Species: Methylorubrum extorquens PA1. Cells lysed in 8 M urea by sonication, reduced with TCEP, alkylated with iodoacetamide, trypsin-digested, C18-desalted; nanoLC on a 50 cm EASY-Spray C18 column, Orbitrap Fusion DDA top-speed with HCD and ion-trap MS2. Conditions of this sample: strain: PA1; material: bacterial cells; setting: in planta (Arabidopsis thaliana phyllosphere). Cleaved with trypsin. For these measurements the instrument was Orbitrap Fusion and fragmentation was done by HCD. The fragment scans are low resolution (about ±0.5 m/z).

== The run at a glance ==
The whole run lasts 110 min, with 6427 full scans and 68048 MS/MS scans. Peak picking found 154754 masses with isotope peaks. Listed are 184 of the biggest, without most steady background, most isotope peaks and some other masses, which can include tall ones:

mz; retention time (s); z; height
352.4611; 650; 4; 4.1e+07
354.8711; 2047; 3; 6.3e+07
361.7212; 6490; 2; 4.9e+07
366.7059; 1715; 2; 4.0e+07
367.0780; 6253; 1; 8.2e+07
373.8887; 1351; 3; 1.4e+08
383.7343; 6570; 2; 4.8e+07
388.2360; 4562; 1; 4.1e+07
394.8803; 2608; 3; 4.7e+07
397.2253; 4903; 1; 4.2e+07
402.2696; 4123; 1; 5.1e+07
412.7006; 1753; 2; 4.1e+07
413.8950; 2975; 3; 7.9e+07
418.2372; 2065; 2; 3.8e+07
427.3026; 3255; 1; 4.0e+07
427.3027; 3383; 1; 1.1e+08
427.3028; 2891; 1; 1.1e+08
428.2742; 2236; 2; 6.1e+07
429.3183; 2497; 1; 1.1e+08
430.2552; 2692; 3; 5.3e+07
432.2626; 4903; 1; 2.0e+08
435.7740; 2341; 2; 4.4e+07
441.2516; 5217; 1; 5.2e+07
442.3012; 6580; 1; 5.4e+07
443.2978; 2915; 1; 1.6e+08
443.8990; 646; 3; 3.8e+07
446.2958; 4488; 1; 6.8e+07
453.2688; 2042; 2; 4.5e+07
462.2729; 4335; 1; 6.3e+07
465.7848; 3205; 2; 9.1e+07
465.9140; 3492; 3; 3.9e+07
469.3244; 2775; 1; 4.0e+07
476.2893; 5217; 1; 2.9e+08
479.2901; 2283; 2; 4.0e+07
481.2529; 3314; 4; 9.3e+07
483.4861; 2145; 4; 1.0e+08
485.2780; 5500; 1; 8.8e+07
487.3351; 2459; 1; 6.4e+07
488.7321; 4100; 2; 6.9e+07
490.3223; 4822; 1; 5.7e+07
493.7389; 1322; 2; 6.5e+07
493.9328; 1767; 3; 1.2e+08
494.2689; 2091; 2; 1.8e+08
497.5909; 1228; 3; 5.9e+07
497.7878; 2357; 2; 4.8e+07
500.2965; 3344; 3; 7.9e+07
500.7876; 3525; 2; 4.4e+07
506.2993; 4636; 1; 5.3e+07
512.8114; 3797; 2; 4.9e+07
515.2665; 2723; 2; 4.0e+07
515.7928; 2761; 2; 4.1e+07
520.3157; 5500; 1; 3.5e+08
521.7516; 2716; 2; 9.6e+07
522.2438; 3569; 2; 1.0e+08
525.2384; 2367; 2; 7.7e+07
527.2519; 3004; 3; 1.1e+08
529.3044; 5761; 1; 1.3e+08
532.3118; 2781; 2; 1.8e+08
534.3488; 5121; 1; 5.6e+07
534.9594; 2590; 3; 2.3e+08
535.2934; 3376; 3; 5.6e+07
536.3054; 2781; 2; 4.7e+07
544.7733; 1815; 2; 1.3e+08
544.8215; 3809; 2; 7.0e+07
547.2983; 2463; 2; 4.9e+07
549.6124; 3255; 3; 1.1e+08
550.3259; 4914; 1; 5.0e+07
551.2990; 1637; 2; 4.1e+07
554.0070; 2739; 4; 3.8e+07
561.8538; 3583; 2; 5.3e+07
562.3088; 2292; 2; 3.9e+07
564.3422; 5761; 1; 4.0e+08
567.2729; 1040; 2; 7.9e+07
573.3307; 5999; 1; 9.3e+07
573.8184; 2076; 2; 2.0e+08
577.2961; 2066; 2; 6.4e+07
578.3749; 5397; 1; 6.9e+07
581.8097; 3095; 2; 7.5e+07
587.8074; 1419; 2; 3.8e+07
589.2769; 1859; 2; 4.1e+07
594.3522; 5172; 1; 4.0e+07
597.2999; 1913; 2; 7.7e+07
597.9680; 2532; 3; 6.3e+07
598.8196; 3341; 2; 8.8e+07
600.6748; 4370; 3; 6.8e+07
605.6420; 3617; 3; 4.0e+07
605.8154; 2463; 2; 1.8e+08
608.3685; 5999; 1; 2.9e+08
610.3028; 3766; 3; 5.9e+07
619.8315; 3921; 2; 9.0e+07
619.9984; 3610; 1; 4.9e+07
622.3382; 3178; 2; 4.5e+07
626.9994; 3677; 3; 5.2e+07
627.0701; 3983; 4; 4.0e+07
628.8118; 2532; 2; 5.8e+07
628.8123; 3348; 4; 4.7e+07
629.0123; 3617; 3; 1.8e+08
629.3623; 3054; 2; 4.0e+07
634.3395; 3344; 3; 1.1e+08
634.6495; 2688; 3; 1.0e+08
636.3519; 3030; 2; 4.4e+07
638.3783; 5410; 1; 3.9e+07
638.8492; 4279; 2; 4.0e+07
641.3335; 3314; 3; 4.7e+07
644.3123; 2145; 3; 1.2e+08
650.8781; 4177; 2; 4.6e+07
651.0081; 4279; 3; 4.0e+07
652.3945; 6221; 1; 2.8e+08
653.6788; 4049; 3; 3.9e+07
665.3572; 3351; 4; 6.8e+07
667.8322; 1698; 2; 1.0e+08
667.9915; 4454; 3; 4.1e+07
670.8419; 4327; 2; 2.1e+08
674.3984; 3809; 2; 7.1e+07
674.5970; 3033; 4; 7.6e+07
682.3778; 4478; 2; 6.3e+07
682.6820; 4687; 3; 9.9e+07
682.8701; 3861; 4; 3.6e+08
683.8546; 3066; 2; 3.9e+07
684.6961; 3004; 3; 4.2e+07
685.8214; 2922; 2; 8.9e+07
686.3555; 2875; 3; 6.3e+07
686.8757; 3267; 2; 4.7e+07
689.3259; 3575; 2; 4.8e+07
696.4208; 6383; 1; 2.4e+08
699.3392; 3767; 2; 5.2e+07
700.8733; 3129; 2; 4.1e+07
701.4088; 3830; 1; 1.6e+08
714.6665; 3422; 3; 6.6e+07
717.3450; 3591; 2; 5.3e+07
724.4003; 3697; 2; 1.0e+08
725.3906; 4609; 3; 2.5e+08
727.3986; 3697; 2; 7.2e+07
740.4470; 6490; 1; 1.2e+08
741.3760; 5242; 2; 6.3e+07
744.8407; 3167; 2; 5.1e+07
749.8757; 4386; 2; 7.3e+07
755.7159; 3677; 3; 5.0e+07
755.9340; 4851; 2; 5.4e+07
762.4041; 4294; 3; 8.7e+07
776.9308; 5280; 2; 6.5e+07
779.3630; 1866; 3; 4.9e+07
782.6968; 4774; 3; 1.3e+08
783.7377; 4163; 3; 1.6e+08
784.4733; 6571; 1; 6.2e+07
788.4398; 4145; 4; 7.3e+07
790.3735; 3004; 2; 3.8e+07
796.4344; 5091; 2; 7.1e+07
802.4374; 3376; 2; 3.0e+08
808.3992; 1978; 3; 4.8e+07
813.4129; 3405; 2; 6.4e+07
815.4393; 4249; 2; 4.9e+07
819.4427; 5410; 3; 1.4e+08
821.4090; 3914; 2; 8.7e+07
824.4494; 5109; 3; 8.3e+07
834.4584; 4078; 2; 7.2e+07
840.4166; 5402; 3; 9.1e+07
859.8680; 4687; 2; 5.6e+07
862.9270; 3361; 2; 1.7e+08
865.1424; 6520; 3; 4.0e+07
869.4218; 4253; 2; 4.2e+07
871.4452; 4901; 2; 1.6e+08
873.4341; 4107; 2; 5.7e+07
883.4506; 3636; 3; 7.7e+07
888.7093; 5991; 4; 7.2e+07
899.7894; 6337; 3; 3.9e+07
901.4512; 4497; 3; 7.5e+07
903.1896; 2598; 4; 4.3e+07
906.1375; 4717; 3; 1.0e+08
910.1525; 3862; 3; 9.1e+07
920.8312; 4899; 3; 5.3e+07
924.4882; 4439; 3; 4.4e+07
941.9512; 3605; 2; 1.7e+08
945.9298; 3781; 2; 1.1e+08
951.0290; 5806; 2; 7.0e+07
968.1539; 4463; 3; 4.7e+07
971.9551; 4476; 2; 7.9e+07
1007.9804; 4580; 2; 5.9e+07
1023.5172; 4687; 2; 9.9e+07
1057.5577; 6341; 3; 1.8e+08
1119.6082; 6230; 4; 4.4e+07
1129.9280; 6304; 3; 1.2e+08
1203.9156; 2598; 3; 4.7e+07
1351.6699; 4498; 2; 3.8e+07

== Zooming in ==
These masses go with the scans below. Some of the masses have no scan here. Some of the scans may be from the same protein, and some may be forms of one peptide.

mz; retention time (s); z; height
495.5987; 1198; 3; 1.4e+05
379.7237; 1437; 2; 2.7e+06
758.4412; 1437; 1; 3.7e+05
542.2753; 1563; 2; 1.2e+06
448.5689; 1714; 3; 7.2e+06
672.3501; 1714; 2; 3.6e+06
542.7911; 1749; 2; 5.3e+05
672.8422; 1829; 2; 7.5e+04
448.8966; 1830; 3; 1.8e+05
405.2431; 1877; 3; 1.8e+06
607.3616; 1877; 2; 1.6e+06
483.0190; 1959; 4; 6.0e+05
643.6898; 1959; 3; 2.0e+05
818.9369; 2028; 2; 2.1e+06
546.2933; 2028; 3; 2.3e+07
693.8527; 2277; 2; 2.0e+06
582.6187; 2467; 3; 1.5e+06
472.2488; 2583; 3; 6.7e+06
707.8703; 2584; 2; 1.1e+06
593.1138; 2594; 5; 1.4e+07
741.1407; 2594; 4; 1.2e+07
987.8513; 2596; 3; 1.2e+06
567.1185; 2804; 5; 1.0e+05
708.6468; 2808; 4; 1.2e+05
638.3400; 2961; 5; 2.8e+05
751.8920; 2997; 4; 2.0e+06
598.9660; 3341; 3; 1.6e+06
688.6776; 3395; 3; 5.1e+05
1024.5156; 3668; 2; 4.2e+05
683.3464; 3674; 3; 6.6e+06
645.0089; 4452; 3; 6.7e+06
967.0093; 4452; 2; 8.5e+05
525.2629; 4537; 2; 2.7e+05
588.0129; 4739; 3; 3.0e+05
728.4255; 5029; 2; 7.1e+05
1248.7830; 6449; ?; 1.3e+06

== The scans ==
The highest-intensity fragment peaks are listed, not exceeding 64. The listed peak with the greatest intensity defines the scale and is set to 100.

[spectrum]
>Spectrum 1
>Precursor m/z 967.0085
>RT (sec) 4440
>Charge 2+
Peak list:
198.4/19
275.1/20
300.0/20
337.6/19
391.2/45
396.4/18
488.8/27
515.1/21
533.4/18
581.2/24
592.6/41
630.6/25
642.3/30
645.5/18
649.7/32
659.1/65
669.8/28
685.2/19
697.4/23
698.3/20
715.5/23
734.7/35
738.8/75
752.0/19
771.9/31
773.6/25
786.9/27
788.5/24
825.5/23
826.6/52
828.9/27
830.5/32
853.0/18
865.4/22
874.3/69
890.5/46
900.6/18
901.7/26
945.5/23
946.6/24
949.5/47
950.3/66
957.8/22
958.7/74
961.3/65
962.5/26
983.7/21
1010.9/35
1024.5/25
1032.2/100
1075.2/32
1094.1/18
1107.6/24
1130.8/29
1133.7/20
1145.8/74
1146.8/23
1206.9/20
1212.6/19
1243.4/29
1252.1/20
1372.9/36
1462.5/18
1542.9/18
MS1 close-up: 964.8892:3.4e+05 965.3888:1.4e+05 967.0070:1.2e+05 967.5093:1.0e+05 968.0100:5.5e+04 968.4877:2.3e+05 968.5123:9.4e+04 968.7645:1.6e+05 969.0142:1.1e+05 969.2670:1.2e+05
Ions assigned: 1145.8 (y10), 874.3 (y16^2), 659.1 (b12^2), 391.2 (y3), 1372.9 (y12), 830.5 (y15^2), 771.9 (b14^2), 642.3 (b6-H2O), 901.7 (b8), 788.5 (b7), 1146.8 (y10 M+1), 715.5 (y6-NH3 or b13^2), 533.4 (a5), 900.6 (y8-NH3), 1542.9 (b14)
Candidate: WSGTEVKIDGQDLLIMK
Match confidence: 98%
Protein: Co-chaperonin GroES (groS, A0A2N9AI53, Methylorubrum extorquens)

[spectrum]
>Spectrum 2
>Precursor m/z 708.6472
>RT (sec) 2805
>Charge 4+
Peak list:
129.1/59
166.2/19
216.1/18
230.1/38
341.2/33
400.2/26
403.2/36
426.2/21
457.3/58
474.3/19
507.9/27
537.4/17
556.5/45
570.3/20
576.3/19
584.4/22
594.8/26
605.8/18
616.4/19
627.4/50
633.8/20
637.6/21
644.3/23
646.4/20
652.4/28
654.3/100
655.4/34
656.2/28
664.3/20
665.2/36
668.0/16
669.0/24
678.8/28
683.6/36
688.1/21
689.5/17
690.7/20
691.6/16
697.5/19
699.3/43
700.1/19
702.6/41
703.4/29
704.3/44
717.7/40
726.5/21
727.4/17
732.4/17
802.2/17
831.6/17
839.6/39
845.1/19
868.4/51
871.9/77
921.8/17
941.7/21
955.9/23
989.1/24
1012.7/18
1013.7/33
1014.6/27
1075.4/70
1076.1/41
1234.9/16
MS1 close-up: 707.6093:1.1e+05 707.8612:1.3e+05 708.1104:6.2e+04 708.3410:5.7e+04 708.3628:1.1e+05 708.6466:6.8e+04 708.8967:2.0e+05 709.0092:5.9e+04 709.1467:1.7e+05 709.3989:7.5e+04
Ions assigned: 1075.4 (y21^2), 457.3 (y5 or b5), 868.4 (y26^3), 627.4 (y7), 556.5 (y6), 704.3 (prec-H2O^4), 839.6 (y9), 230.1 (b2), 665.2 (b19^3), 683.6 (b7), 400.2 (y4), 726.5 (y8), 646.4 (y19^3), 690.7 (y14^2), 570.3 (b6)
Candidate: TKGGIIIPDTAKEKPQEGEIVAVGPGAR
Match confidence: 90%
Protein: Co-chaperonin GroES (groS, A0A2N9AI53, Methylorubrum extorquens)

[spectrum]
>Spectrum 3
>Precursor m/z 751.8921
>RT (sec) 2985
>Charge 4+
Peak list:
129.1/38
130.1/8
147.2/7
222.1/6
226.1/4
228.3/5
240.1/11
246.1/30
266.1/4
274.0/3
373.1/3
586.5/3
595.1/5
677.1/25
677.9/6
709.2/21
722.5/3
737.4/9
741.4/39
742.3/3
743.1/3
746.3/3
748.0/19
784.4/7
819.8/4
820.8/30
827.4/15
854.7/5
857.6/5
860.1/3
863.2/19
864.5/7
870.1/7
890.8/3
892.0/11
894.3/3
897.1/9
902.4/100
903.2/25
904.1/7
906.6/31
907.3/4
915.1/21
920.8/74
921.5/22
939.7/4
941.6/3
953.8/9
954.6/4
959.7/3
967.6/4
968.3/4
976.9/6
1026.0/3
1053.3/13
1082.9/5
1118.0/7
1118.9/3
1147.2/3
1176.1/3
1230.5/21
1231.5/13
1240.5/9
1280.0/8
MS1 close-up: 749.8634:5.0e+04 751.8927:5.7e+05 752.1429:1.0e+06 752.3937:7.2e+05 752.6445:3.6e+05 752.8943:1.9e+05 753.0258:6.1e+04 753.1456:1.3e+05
Ions assigned: 902.4 (y26^3), 920.8 (b26^3), 741.4 (y7-NH3), 129.1 (y1-H2O), 820.8 (b23^3), 246.1 (y2), 1230.5 (b23^2), 863.2 (y16^2), 827.4 (y24^3), 1053.3 (b9), 1240.5 (y24^2), 953.8 (b18^2 or b27^3), 147.2 (y1), 228.3 (y2-H2O), 742.3 (y7-NH3 M+1), 1026.0 (y20^2), 1147.2 (y22^2)
Candidate: [Carbamyl]-EKPQEGEIVAVGPGARDEQGRVNALDVK
Match confidence: 25%
Lower-ranked matches: EK[Carbamyl]PQEGEIVAVGPGARDEQGRVNALDVK - 20%
Protein: Co-chaperonin GroES (groS, A0A2N9AI53, Methylorubrum extorquens), if the peptide is right

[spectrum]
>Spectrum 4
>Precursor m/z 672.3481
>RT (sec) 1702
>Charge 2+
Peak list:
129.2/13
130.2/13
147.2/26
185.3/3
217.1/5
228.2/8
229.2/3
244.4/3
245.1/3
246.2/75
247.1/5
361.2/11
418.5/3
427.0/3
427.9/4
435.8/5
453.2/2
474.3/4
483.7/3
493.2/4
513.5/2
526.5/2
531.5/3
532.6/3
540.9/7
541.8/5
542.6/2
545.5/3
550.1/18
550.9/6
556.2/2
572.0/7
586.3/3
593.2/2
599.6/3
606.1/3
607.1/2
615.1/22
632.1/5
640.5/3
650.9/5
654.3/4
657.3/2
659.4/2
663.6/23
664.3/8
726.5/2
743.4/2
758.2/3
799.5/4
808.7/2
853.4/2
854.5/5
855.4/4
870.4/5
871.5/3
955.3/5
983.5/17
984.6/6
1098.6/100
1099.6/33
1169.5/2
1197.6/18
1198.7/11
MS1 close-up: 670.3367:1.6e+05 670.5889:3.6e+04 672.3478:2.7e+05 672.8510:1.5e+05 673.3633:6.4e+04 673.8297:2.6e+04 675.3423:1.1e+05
Ions assigned: 1098.6 (b10), 246.2 (y2), 1099.6 (y10), 147.2 (y1), 663.6 (prec-H2O^2), 615.1 (y11^2), 550.1 (b10^2 or y10^2), 1197.6 (b11), 983.5 (b9), 130.2 (y1-NH3), 129.2 (y1-H2O), 361.2 (y3), 1198.7 (b11 M+1), 664.3 (prec-NH3^2), 228.2 (y2-H2O), 984.6 (b9 M+1), 870.4 (b8), 217.1 (a2), 474.3 (y4), 586.3 (b5), 871.5 (b8 M+1), 245.1 (b2), 657.3 (a6), 659.4 (y6), 853.4 (b8-NH3)
Candidate: DEQGRVNALDVK
Match confidence: 99%
Protein: Co-chaperonin GroES (groS, A0A2N9AI53, Methylorubrum extorquens)

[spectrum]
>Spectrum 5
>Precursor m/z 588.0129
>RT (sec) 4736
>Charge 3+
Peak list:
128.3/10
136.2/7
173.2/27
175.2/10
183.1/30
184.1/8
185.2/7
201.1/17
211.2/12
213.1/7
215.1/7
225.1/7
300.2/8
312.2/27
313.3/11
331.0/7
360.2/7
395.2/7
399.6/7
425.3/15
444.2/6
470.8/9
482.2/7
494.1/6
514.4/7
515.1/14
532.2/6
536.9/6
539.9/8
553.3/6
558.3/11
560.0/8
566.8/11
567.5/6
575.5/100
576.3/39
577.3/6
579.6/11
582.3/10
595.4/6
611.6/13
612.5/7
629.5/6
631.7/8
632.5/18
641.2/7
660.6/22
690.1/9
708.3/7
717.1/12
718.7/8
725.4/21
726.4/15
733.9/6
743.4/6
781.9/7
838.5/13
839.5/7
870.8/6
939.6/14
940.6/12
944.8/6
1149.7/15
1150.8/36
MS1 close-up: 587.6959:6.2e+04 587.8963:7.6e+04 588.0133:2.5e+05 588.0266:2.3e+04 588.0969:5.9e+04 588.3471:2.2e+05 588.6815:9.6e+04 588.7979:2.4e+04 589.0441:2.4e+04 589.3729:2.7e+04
Ions assigned: 575.5 (y10^2), 183.1 (b2-H2O), 312.2 (y2), 173.2 (a2), 660.6 (y12^2 or b13-H2O^2), 725.4 (y6), 201.1 (b2), 1149.7 (y10), 425.3 (y3), 939.6 (y8), 838.5 (y7), 717.1 (y13^2 or b14-H2O^2), 175.2 (y1), 582.3 (prec-H2O^3), 470.8 (y8^2), 631.7 (y11^2), 839.5 (y7 M+1), 482.2 (b5-H2O), 213.1 (y3^2), 595.4 (b6-H2O)
Candidate: VTELGLPLTLNSVIHR
Match confidence: 99%
Protein: PqqA peptide cyclase (pqqE, A9W3R0, Methylorubrum extorquens)

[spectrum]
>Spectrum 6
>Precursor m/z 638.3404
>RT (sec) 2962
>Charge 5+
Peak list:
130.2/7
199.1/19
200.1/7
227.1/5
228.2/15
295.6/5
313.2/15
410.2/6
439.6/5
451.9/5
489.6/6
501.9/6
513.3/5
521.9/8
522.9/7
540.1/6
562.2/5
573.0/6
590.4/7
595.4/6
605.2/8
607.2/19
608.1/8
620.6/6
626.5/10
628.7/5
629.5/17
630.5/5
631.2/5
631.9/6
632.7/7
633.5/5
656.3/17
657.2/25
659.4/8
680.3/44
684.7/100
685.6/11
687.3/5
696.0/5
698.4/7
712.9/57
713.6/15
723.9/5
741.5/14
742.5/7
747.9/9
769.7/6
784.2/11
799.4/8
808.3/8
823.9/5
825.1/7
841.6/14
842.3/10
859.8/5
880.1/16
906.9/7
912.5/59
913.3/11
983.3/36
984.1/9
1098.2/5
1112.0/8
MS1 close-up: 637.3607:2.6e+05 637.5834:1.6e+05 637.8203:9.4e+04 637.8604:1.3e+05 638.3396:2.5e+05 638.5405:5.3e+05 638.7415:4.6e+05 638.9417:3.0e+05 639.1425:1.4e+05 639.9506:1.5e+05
Ions assigned: 912.5 (y26^3), 712.9 (y14^2), 983.3 (y19^2), 607.2 (y12^2), 880.1 (y25^3), 228.2 (b3), 313.2 (a4), 741.5 (y21^3), 841.6 (y24^3), 784.2 (y22^3), 626.5 (b18^3), 659.4 (b19^3), 521.9 (y10^2)
Candidate: GGIIIPDTAKEKPQEGEIVAVGPGARDEQGR
Match confidence: 90%
Protein: Co-chaperonin GroES (groS, A0A2N9AI53, Methylorubrum extorquens)

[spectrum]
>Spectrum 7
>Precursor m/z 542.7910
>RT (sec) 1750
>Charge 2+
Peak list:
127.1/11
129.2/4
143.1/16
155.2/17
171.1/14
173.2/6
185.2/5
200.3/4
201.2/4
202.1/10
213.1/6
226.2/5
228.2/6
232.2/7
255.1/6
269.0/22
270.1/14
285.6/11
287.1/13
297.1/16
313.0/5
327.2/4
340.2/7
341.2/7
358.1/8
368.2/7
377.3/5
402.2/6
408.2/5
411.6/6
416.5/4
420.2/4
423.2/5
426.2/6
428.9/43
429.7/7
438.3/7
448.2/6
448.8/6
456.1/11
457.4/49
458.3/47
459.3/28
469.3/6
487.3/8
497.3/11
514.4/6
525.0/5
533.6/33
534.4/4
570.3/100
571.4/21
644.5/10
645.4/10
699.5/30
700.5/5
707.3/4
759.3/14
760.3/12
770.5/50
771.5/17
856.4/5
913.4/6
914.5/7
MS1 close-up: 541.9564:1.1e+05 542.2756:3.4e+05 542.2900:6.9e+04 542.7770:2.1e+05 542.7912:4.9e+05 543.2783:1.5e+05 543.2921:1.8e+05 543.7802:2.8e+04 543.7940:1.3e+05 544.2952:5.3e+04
Ions assigned: 570.3 (y6), 770.5 (y8), 533.6 (prec-H2O^2), 699.5 (y7), 571.4 (y6 M+1), 771.5 (y8 M+1), 297.1 (b4-H2O), 287.1 (a4), 456.1 (y5-NH3), 497.3 (b6-H2O), 285.6 (y6^2), 202.1 (b3), 487.3 (a6), 358.1 (a5), 368.2 (b5-H2O), 232.2 (y2), 514.4 (y11^2), 402.2 (y4), 700.5 (y7 M+1)
Candidate: GGSIAEPAAVGR
Match confidence: 99%
Protein: 2-hydroxychromene-2-carboxylate isomerase (KEC54_12920, A0AAX3WLA9, Methylorubrum extorquens)

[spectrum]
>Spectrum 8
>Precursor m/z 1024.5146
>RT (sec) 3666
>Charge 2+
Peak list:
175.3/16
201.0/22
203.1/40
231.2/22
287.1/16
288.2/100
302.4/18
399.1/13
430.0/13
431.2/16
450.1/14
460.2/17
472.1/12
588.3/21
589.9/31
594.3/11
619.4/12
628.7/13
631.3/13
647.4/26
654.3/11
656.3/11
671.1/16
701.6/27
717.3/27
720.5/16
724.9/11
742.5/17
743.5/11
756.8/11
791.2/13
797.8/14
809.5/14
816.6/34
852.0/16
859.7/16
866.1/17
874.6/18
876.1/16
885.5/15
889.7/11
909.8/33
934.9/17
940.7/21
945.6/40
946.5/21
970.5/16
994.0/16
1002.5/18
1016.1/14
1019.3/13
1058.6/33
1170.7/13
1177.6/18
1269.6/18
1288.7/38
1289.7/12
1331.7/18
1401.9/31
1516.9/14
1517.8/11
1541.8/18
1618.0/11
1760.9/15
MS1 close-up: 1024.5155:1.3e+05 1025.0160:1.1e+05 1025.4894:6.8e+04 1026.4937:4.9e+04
Ions assigned: 288.2 (y2), 203.1 (a2), 945.6 (y8), 1288.7 (y11), 816.6 (y7), 909.8 (y16^2), 1058.6 (y9), 1401.9 (y12), 717.3 (y6), 701.6 (y12^2), 647.4 (b6), 231.2 (b2), 946.5 (y8 M+1), 588.3 (y5), 1331.7 (b12), 302.4 (b3), 460.2 (y4), 742.5 (b7-H2O), 175.3 (y1), 431.2 (b4), 1760.9 (b16), 809.5 (y14^2), 1516.9 (y13), 1170.7 (y10-NH3), 1289.7 (y11 M+1), 594.3 (y10^2), 1517.8 (y13 M+1), 1618.0 (y14)
Candidate: MVAETDLTEIEVEKGDLR
Match confidence: 99%
Protein: Biotin carboxyl carrier protein of acetyl-CoA carboxylase (accB, A0AAX3WHY1, Methylorubrum extorquens)

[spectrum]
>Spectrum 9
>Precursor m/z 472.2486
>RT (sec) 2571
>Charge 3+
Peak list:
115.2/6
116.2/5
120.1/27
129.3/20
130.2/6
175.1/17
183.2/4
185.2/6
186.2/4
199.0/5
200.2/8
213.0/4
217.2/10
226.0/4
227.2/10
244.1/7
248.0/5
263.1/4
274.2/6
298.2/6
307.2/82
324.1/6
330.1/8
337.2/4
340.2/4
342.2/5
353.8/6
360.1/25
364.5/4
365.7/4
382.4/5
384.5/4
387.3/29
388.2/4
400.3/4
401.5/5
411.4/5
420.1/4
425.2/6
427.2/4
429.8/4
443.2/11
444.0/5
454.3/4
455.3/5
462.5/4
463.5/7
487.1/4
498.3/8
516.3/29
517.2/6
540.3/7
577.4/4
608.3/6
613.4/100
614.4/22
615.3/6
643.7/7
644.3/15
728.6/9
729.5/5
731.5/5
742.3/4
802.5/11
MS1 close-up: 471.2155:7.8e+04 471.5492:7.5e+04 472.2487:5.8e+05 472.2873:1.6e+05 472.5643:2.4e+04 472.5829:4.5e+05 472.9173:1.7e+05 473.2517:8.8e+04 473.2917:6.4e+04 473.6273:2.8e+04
Ions assigned: 613.4 (y5), 307.2 (y5^2), 516.3 (y4), 387.3 (y3), 120.1 (Imm-F), 614.4 (y5 M+1), 175.1 (y1), 802.5 (b7), 443.2 (b4), 728.6 (y6), 200.2 (b2), 540.3 (b5), 517.2 (y4 M+1), 608.3 (y10^2), 274.2 (y2), 729.5 (y6 M+1), 388.2 (y3 M+1)
Candidate: AKNEPFDPELVR
Match confidence: 99%
Protein: Biotin carboxyl carrier protein of acetyl-CoA carboxylase (accB, A0AAX3WHY1, Methylorubrum extorquens)

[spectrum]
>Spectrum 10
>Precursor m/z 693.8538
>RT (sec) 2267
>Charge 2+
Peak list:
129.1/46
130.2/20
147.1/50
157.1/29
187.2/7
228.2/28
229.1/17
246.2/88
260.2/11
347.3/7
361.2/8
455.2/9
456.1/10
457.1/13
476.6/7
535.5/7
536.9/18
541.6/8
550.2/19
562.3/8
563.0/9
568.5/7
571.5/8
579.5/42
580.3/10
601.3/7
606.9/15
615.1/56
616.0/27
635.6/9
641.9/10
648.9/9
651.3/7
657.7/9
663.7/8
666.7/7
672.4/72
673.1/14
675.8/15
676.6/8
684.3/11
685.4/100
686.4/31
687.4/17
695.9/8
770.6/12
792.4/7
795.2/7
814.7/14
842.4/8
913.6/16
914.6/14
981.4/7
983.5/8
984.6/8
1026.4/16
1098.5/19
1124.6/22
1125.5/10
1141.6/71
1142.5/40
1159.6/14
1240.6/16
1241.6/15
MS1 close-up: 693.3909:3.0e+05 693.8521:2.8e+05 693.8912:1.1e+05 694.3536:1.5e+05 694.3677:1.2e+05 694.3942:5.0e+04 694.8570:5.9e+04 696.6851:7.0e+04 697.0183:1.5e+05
Against scan 4, this peptide measures about 43.01 Da heavier. Recurring here: that scan's y1, y2, y3 and y11^2. Moved by the same mass: scan 4's b9 to 1026.4, b10 to 1141.6, b11 to 1240.6.
Ions assigned: 246.2 (y2), 1141.6 (b10), 615.1 (y11^2), 147.1 (y1), 129.1 (y1-H2O), 1142.5 (b10 M+1), 228.2 (y2-H2O), 1124.6 (b10-NH3), 1026.4 (b9), 1240.6 (b11), 1241.6 (b11 M+1), 914.6 (y8), 260.2 (a2), 1125.5 (b10-NH3 M+1), 456.1 (b4-NH3), 455.2 (b4-H2O), 361.2 (y3), 571.5 (b10^2), 562.3 (b10-H2O^2), 842.4 (b7), 601.3 (a5)
Candidate: [Carbamyl]-DEQGRVNALDVK
Match confidence: 60%
Protein: Co-chaperonin GroES (groS, A0A2N9AI53, Methylorubrum extorquens), if the peptide is right

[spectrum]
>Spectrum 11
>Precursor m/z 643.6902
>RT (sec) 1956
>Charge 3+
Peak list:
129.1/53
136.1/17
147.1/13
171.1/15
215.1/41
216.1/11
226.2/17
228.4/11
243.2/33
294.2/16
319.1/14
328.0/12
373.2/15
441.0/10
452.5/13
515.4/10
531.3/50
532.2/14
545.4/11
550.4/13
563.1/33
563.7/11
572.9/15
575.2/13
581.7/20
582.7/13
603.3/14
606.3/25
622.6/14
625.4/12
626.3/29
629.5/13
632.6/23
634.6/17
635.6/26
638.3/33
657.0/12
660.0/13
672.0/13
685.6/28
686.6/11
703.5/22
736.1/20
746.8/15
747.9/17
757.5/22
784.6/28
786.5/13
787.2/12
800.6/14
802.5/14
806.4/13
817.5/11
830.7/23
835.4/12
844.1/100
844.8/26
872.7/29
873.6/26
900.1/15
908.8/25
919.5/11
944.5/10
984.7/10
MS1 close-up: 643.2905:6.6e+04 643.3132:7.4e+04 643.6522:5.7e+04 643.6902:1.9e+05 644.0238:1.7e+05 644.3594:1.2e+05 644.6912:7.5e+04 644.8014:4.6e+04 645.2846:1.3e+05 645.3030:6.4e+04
Ions assigned: 844.1 (y16^2), 129.1 (y1-H2O), 531.3 (y5), 215.1 (a2), 563.1 (y16^3), 243.2 (b2), 626.3 (y6-H2O), 908.8 (y17^2), 757.5 (y7), 736.1 (y14^2), 800.6 (y15^2), 532.2 (y5 M+1), 319.1 (y3), 147.1 (y1), 817.5 (b7), 984.7 (y10)
Candidate: IESEEKTKGGIIIPDTAK
Match confidence: 99%
Protein: Co-chaperonin GroES (groS, A0A2N9AI53, Methylorubrum extorquens)

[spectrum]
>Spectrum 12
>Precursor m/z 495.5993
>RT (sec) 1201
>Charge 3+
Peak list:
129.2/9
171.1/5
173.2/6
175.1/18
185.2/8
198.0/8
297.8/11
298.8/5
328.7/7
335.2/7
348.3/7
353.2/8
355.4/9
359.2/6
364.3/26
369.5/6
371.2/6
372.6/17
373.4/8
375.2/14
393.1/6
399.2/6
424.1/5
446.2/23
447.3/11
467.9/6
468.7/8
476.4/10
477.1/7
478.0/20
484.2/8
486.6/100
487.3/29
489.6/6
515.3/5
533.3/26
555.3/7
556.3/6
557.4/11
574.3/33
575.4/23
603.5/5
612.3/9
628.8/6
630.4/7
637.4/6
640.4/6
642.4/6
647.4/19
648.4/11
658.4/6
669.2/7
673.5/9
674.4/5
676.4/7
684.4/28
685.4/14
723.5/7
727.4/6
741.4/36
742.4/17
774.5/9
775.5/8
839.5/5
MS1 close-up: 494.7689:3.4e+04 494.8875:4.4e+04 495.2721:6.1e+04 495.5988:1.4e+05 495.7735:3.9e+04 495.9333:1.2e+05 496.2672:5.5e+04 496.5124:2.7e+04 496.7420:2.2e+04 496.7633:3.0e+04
Ions assigned: 741.4 (b7), 684.4 (b6), 533.3 (y5), 647.4 (y6), 175.1 (y1), 742.4 (b7 M+1), 375.2 (y3), 685.4 (b6 M+1), 476.4 (y4), 484.2 (b4), 630.4 (y6-NH3), 555.3 (b5), 727.4 (y7-NH3), 371.2 (b7^2), 515.3 (y5-H2O)
Candidate: VLRDAEGPNGTTVR
Match confidence: 99%
Protein: Type II toxin-antitoxin system RatA family toxin (KEC54_15720, A0AAX3W972, Methylorubrum extorquens)

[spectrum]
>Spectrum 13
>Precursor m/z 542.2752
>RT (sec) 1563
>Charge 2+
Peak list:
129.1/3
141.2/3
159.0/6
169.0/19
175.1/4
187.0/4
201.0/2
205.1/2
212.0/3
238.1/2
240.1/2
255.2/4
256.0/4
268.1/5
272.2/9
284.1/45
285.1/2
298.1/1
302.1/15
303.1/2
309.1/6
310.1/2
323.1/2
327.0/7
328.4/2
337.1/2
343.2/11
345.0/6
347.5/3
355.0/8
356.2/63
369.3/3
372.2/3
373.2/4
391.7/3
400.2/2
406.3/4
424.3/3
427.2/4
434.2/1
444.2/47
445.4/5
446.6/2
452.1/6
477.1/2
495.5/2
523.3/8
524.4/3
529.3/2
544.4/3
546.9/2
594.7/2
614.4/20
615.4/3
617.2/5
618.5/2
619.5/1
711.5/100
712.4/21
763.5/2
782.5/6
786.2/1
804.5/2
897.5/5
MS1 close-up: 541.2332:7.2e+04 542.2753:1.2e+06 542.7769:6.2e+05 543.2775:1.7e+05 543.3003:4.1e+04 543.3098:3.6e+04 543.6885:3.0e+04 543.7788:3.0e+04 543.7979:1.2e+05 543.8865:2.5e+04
Ions assigned: 711.5 (y7), 356.2 (y7^2), 444.2 (y4), 284.1 (b3-H2O), 712.4 (y7 M+1), 614.4 (y6), 169.0 (b2-H2O), 302.1 (b3), 343.2 (y3), 272.2 (y2), 355.0 (b4-H2O), 523.3 (b6-H2O), 159.0 (a2), 782.5 (y8), 897.5 (y9), 445.4 (y4 M+1), 187.0 (b2), 373.2 (b4), 255.2 (y2-NH3), 427.2 (y4-NH3), 175.1 (y1), 524.4 (b6-H2O M+1), 615.4 (y6 M+1)
Candidate: EGDAPAVTAPR
Match confidence: 99%
Protein: Uncharacterized protein (KEC54_03265, A0AAX3WIX1, Methylorubrum extorquens)

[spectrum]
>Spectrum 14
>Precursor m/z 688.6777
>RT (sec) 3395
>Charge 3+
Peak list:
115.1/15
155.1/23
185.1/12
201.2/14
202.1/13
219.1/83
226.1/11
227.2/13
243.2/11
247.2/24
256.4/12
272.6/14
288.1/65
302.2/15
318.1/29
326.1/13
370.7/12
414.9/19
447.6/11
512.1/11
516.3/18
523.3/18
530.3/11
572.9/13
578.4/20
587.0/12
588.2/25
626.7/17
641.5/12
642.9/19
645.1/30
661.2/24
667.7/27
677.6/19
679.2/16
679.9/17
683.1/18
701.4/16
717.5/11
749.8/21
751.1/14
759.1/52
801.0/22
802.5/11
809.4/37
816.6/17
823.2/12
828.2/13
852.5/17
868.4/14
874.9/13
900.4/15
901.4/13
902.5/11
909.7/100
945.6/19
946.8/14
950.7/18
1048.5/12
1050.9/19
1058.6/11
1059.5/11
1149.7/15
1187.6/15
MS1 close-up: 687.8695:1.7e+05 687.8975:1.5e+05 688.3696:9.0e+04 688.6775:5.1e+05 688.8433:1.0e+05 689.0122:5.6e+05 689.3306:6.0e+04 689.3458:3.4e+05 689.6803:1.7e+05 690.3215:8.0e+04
Against scan 8, the neutral mass is about 16.00 Da heavier. The peaks in common include scan 8's y2, y5, y6, y7, y9, y12^2, y14^2 and y16^2. Moved by the same mass: scan 8's b2 to 247.2, b3 to 318.1.
Ions assigned: 909.7 (y16^2), 219.1 (a2), 288.1 (y2), 759.1 (y13^2), 809.4 (y14^2), 645.1 (y11^2 or b6-H2O), 318.1 (b3), 588.2 (y5), 247.2 (b2), 945.6 (y8 or b17^2), 816.6 (y7), 701.4 (y12^2), 1187.6 (y10), 717.5 (y6), 1058.6 (y9), 530.3 (b5-H2O or y9^2)
Candidate: M[Oxidation]VAETDLTEIEVEKGDLR
Match confidence: 99%
Protein: Biotin carboxyl carrier protein of acetyl-CoA carboxylase (accB, A0AAX3WHY1, Methylorubrum extorquens)

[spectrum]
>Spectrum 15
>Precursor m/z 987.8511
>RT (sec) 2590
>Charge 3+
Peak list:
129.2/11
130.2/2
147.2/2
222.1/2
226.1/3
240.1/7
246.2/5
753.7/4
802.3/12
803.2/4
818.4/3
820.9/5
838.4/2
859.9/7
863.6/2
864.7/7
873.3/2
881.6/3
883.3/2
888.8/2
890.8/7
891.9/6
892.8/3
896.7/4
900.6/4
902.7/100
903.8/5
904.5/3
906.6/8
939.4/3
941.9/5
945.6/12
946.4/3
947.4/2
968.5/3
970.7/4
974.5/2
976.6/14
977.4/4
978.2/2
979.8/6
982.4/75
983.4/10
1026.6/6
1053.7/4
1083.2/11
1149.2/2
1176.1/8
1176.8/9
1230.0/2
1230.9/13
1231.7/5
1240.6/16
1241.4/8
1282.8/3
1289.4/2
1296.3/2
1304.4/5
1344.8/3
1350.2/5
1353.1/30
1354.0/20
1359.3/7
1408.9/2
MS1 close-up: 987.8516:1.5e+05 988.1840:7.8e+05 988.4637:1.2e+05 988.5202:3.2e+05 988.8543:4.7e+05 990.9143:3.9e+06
Ions assigned: 1353.1 (y26^2), 1240.6 (y24^2), 976.6 (y19^2), 129.2 (y1-H2O), 240.1 (b2-H2O), 246.2 (y2), 1304.4 (y25^2), 147.2 (y1)
Candidate: EKPQEGEIVAVGPGARDEQGRVNALDVK
Match confidence: 90%
Protein: Co-chaperonin GroES (groS, A0A2N9AI53, Methylorubrum extorquens)

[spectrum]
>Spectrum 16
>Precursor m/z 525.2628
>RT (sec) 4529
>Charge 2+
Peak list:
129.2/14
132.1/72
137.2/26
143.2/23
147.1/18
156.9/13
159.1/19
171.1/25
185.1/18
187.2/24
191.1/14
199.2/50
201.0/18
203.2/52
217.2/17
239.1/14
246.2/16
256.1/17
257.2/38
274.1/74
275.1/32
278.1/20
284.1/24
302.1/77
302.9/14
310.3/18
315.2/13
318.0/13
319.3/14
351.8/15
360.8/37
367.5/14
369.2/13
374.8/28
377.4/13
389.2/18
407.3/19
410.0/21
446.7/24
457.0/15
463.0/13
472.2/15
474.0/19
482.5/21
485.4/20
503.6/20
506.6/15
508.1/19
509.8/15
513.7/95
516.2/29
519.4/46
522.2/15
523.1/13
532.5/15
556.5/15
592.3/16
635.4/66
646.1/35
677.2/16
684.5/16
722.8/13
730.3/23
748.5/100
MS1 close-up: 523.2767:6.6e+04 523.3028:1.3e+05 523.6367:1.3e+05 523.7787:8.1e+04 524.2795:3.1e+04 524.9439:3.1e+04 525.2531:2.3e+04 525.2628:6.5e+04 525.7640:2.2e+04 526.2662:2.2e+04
Ions assigned: 748.5 (b7), 302.1 (y3), 132.1 (y1), 203.2 (y2), 199.2 (b2-H2O), 730.3 (b7-H2O), 185.1 (y2-H2O), 217.2 (b2), 592.3 (b5)
Candidate: ESDIM[Oxidation]GVVAL
Match confidence: 95%
Protein: Co-chaperonin GroES (groS, A0A2N9AI53, Methylorubrum extorquens)

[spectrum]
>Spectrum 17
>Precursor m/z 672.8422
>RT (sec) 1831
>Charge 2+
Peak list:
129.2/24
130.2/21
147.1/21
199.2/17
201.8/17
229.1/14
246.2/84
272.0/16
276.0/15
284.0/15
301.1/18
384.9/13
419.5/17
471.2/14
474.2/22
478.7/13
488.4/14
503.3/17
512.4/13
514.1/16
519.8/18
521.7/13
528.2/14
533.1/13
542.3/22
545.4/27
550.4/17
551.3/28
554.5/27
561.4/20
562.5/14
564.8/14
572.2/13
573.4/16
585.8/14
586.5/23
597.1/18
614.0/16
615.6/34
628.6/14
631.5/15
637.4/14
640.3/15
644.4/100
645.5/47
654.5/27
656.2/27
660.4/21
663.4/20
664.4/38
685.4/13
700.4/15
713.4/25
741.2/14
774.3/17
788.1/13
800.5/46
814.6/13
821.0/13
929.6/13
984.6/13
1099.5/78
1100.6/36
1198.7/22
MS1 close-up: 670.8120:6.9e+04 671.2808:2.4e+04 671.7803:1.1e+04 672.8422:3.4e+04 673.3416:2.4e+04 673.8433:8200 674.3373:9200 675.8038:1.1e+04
Against scan 4, this peptide measures about 0.99 Da heavier. The peaks in common include that scan's b5, y1, y2 and y4.
Ions assigned: 246.2 (y2), 1099.5 (b10), 800.5 (b7), 1100.6 (y10), 615.6 (y11^2), 545.4 (y5), 586.5 (b5), 474.2 (y4), 1198.7 (b11), 147.1 (y1), 660.4 (y6), 229.1 (y2-NH3), 685.4 (b6), 984.6 (b9)
Candidate: DEQGRVN[Deamidated]ALDVK
Match confidence: 98%
Protein: Co-chaperonin GroES (groS, A0A2N9AI53, Methylorubrum extorquens)

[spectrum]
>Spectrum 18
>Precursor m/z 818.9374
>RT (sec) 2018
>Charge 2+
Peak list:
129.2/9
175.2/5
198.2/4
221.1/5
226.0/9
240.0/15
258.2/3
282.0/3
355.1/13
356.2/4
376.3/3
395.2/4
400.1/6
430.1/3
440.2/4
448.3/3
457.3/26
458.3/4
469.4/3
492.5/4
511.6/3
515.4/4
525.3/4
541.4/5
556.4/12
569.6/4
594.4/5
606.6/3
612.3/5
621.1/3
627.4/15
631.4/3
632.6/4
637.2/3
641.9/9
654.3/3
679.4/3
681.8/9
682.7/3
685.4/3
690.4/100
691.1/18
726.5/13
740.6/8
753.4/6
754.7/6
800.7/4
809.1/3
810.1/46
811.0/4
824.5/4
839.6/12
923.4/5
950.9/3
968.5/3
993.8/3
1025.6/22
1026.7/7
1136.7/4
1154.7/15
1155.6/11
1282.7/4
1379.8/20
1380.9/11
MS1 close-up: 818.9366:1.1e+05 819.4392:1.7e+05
Compared with scan 2, the neutral mass is about 1194.70 Da lighter. The peaks in common include that scan's y6, y7, y8, y9 and y14^2.
Ions assigned: 690.4 (y14^2), 810.1 (prec-H2O^2), 457.3 (y5), 1025.6 (y11), 1379.8 (y14), 627.4 (y7), 1154.7 (y12), 726.5 (y8), 839.6 (y9), 556.4 (y6), 1380.9 (y14 M+1), 1155.6 (y12 M+1), 641.9 (y13^2), 1026.7 (y11 M+1), 175.2 (y1), 594.4 (b5-H2O), 612.3 (b5), 458.3 (y5 M+1), 1282.7 (y13), 440.2 (y5-NH3), 1136.7 (y12-H2O), 968.5 (y10), 258.2 (b2)
Candidate: EKPQEGEIVAVGPGAR
Match confidence: 99%
Protein: Co-chaperonin GroES (groS, A0A2N9AI53, Methylorubrum extorquens)

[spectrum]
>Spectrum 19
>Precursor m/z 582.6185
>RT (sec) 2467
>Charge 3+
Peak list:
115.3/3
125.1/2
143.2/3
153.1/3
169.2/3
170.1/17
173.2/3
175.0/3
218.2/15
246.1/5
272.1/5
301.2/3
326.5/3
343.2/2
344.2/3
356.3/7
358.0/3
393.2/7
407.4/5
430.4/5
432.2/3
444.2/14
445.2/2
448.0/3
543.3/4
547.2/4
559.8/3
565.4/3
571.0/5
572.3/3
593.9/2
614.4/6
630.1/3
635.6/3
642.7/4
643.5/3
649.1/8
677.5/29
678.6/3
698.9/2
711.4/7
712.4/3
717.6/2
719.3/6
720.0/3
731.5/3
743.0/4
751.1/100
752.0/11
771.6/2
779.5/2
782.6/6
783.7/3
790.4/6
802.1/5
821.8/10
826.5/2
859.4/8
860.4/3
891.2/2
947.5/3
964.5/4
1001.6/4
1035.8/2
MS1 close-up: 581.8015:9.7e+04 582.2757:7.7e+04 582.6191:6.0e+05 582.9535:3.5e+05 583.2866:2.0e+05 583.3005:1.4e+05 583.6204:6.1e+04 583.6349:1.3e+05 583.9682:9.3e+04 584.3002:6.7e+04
Relative to scan 13, this peptide measures about 662.30 Da heavier. Recurring here: that scan's y1, y3, y4, y6, y7 and y8. Moved by the same mass: that scan's b3 to 964.5 (b9 here).
Ions assigned: 751.1 (y15^2), 677.5 (y14^2), 218.2 (a2), 444.2 (y4), 393.2 (b3), 711.4 (y7), 614.4 (y6), 782.6 (y8), 246.1 (b2), 543.3 (y5), 964.5 (b9), 432.2 (b4-H2O), 712.4 (y7 M+1), 175.0 (y1), 783.7 (y8 M+1), 343.2 (y3), 445.2 (y4 M+1)
Candidate: NMFGGREGDAPAVTAPR
Match confidence: 99%
Protein: Uncharacterized protein (KEC54_03265, A0AAX3WIX1, Methylorubrum extorquens)

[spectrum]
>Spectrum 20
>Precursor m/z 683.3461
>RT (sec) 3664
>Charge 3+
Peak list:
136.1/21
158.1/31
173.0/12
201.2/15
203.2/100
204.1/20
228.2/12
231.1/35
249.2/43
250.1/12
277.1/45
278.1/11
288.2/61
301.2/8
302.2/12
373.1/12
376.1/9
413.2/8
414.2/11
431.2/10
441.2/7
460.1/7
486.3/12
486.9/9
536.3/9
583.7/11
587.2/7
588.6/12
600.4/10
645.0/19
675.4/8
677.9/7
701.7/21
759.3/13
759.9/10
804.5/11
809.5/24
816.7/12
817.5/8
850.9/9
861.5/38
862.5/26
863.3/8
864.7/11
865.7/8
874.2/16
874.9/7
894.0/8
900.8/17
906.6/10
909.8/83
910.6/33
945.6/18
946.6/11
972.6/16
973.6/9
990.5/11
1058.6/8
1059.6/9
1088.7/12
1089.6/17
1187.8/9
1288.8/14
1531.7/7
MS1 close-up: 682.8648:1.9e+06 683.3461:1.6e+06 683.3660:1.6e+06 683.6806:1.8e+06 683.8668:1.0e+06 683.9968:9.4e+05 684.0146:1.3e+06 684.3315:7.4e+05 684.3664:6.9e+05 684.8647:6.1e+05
Same neutral mass as scan 8, at another charge and at about the same time. Recurring here: that scan's y4, y7, y8, y9, y11, y12^2, y14^2 and y16^2.
Ions assigned: 203.2 (a2), 909.8 (y16^2), 288.2 (y2), 861.5 (b8), 231.1 (b2), 158.1 (y1-NH3), 862.5 (b8 M+1), 809.5 (y14^2), 701.7 (y12^2), 645.0 (y11^2), 945.6 (y8), 900.8 (y16-H2O^2), 874.2 (y15^2), 1288.8 (y11), 759.3 (y13^2), 816.7 (y7), 302.2 (b3), 990.5 (b9), 946.6 (y8 M+1), 431.2 (b4), 486.9 (b9-H2O^2), 1187.8 (y10), 1058.6 (y9), 817.5 (y7 M+1), 413.2 (b4-H2O), 460.1 (y4)
Candidate: MVAETDLTEIEVEKGDLR
Match confidence: 99%
Protein: Biotin carboxyl carrier protein of acetyl-CoA carboxylase (accB, A0AAX3WHY1, Methylorubrum extorquens)

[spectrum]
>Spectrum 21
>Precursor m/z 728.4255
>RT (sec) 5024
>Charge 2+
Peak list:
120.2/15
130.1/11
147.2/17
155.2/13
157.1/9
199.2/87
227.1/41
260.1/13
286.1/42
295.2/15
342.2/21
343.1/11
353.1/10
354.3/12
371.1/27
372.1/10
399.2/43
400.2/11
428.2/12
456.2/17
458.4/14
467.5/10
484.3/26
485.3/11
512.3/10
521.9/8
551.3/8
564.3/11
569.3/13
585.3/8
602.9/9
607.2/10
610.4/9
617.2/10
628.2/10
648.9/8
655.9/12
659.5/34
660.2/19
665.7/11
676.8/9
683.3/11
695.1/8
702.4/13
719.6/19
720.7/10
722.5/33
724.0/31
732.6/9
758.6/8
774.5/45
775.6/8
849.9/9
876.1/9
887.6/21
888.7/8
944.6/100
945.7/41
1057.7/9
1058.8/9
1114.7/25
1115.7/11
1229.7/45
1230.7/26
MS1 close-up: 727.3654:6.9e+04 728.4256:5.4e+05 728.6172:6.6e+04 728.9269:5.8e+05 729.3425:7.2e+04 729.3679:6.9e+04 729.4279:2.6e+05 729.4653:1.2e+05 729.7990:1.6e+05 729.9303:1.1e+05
Ions assigned: 944.6 (y9), 199.2 (a2), 1229.7 (y12), 774.5 (y7), 399.2 (b4), 227.1 (b2), 945.7 (y9 M+1), 659.5 (y6), 484.3 (a5 or y4-NH3), 1230.7 (y12 M+1), 1114.7 (y11), 887.6 (y8), 342.2 (b3), 719.6 (prec-H2O^2), 147.2 (y1), 260.1 (y2), 569.3 (b6), 1115.7 (y11 M+1), 130.1 (y1-NH3), 400.2 (b4 M+1), 512.3 (b5), 1057.7 (y10), 888.7 (y8 M+1), 775.6 (y7 M+1), 551.3 (b6-H2O)
Candidate: ILDGLGLDGTQILK
Match confidence: 99%
Protein: 2-hydroxychromene-2-carboxylate isomerase (KEC54_12920, A0AAX3WLA9, Methylorubrum extorquens)

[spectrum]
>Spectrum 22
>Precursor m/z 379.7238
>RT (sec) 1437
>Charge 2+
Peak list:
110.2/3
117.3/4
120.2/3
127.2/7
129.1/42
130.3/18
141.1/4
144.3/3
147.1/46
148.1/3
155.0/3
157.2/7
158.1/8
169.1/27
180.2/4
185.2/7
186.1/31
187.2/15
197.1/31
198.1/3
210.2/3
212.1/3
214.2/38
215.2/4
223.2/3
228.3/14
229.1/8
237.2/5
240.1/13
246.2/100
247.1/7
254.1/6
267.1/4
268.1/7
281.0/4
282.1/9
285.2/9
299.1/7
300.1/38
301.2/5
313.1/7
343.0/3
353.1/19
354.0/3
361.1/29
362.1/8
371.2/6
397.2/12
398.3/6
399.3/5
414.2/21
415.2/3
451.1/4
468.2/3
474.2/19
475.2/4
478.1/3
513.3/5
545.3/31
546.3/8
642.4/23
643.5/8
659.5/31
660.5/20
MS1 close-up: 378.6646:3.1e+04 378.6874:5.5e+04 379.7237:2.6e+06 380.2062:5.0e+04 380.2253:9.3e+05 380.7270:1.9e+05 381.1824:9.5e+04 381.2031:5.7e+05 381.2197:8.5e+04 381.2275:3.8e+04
Compared with scan 4, this peptide measures about 585.25 Da lighter. The peaks in common include scan 4's y1, y2, y3, y4 and y6. Moved by the same mass: scan 4's b8 to 285.2 (b3 here), b10 to 513.3 (b5 here).
Ions assigned: 246.2 (y2), 147.1 (y1), 129.1 (y1-H2O), 214.2 (b2), 197.1 (b2-NH3), 545.3 (y5), 186.1 (a2), 659.5 (y6), 361.1 (y3), 642.4 (y6-NH3), 474.2 (y4), 285.2 (b3), 362.1 (y3 M+1), 643.5 (y6-NH3 M+1), 546.3 (y5 M+1), 268.1 (b3-NH3), 513.3 (b5), 475.2 (y4 M+1), 267.1 (b3-H2O)
Candidate: VNALDVK
Match confidence: 99%
Protein: Co-chaperonin GroES (groS, A0A2N9AI53, Methylorubrum extorquens)

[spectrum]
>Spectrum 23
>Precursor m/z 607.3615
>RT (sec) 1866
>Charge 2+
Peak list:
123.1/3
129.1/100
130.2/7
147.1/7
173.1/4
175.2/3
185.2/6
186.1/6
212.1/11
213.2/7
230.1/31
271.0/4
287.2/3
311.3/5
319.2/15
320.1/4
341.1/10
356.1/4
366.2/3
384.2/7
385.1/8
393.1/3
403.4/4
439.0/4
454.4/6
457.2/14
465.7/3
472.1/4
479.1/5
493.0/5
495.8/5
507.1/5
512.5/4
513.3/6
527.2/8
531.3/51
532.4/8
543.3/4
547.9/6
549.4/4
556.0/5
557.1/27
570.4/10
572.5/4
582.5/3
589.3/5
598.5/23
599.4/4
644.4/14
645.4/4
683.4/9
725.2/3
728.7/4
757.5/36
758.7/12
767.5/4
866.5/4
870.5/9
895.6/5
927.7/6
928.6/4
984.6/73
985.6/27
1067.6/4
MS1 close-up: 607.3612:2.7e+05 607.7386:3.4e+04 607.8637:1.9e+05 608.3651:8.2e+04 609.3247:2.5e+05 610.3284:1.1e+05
Relative to scan 11, the neutral mass is about 715.34 Da lighter. The peaks in common include scan 11's y1, y3, y5, y7 and y10.
Ions assigned: 129.1 (y1-H2O), 984.6 (y10), 531.3 (y5), 757.5 (y7), 230.1 (b2), 557.1 (y11^2), 985.6 (y10 M+1), 598.5 (prec-H2O^2), 319.2 (y3), 644.4 (y6), 457.2 (b5), 758.7 (y7 M+1), 212.1 (b2-H2O), 570.4 (b6), 683.4 (b7), 870.5 (y8), 532.4 (y5 M+1), 147.1 (y1), 513.3 (y5-H2O), 895.6 (b9), 645.4 (y6 M+1), 1067.6 (b11), 287.2 (b3)
Candidate: TKGGIIIPDTAK
Match confidence: 99%
Protein: Co-chaperonin GroES (groS, A0A2N9AI53, Methylorubrum extorquens)

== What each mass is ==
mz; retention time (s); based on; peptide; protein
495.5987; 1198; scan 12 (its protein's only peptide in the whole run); VLRDAEGPNGTTVR; Type II toxin-antitoxin system RatA family toxin (A0AAX3W972) (rests on one peptide)
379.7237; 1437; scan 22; VNALDVK; groS
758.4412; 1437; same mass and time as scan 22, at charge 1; VNALDVK; groS
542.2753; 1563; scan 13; EGDAPAVTAPR; Uncharacterized protein (A0AAX3WIX1)
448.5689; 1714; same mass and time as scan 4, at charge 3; DEQGRVNALDVK; groS
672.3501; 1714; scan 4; DEQGRVNALDVK; groS
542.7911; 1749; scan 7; GGSIAEPAAVGR; 2-hydroxychromene-2-carboxylate isomerase (A0AAX3WLA9)
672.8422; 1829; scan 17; DEQGRVN[Deamidated]ALDVK; groS
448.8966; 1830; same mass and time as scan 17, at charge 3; DEQGRVN[Deamidated]ALDVK; groS
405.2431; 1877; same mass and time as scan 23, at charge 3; TKGGIIIPDTAK; groS
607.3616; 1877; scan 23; TKGGIIIPDTAK; groS
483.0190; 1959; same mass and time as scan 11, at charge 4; IESEEKTKGGIIIPDTAK; groS
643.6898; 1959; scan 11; IESEEKTKGGIIIPDTAK; groS
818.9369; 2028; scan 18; EKPQEGEIVAVGPGAR; groS
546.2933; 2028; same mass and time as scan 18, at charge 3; EKPQEGEIVAVGPGAR; groS
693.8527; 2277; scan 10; [Carbamyl]-DEQGRVNALDVK (uncertain); groS, if the peptide is right
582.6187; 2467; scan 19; NMFGGREGDAPAVTAPR; Uncharacterized protein (A0AAX3WIX1)
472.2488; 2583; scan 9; AKNEPFDPELVR; accB
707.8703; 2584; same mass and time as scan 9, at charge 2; AKNEPFDPELVR; accB
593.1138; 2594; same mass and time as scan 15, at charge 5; EKPQEGEIVAVGPGARDEQGRVNALDVK; groS
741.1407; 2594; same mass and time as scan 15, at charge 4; EKPQEGEIVAVGPGARDEQGRVNALDVK; groS
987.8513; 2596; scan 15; EKPQEGEIVAVGPGARDEQGRVNALDVK; groS
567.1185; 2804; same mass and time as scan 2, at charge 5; TKGGIIIPDTAKEKPQEGEIVAVGPGAR; groS
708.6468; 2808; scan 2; TKGGIIIPDTAKEKPQEGEIVAVGPGAR; groS
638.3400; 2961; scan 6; GGIIIPDTAKEKPQEGEIVAVGPGARDEQGR; groS
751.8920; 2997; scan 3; [Carbamyl]-EKPQEGEIVAVGPGARDEQGRVNALDVK (only a guess); groS, if the peptide is right
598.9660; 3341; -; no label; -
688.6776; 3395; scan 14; M[Oxidation]VAETDLTEIEVEKGDLR; accB
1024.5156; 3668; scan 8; MVAETDLTEIEVEKGDLR; accB
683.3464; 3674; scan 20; MVAETDLTEIEVEKGDLR; accB
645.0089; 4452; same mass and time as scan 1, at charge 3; WSGTEVKIDGQDLLIMK; groS
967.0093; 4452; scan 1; WSGTEVKIDGQDLLIMK; groS
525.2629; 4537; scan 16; ESDIM[Oxidation]GVVAL; groS
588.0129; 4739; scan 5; VTELGLPLTLNSVIHR; pqqE
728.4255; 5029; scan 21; ILDGLGLDGTQILK; 2-hydroxychromene-2-carboxylate isomerase (A0AAX3WLA9)
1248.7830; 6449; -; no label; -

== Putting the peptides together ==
- Scans 1, 2, 4, 6, 11, 15, 16, 17, 18, 22 and 23: 10 peptides of Co-chaperonin GroES (groS, A0A2N9AI53, Methylorubrum extorquens). These scans cover residues 36-81 and 91-117 of its 117 residues. Scans 3 and 10 may belong here too.
- Scans 7 and 21: 2 peptides of 2-hydroxychromene-2-carboxylate isomerase (KEC54_12920, A0AAX3WLA9, Methylorubrum extorquens). These scans cover residues 124-149 of its 208 residues.
- Scans 8, 9, 14 and 20: 2 peptides of Biotin carboxyl carrier protein of acetyl-CoA carboxylase (accB, A0AAX3WHY1, Methylorubrum extorquens). These scans cover residues 2-13 and 18-35 of its 156 residues.
- Scans 13 and 19: 2 peptides of Uncharacterized protein (KEC54_03265, A0AAX3WIX1, Methylorubrum extorquens). These scans cover residues 29-45 of its 210 residues.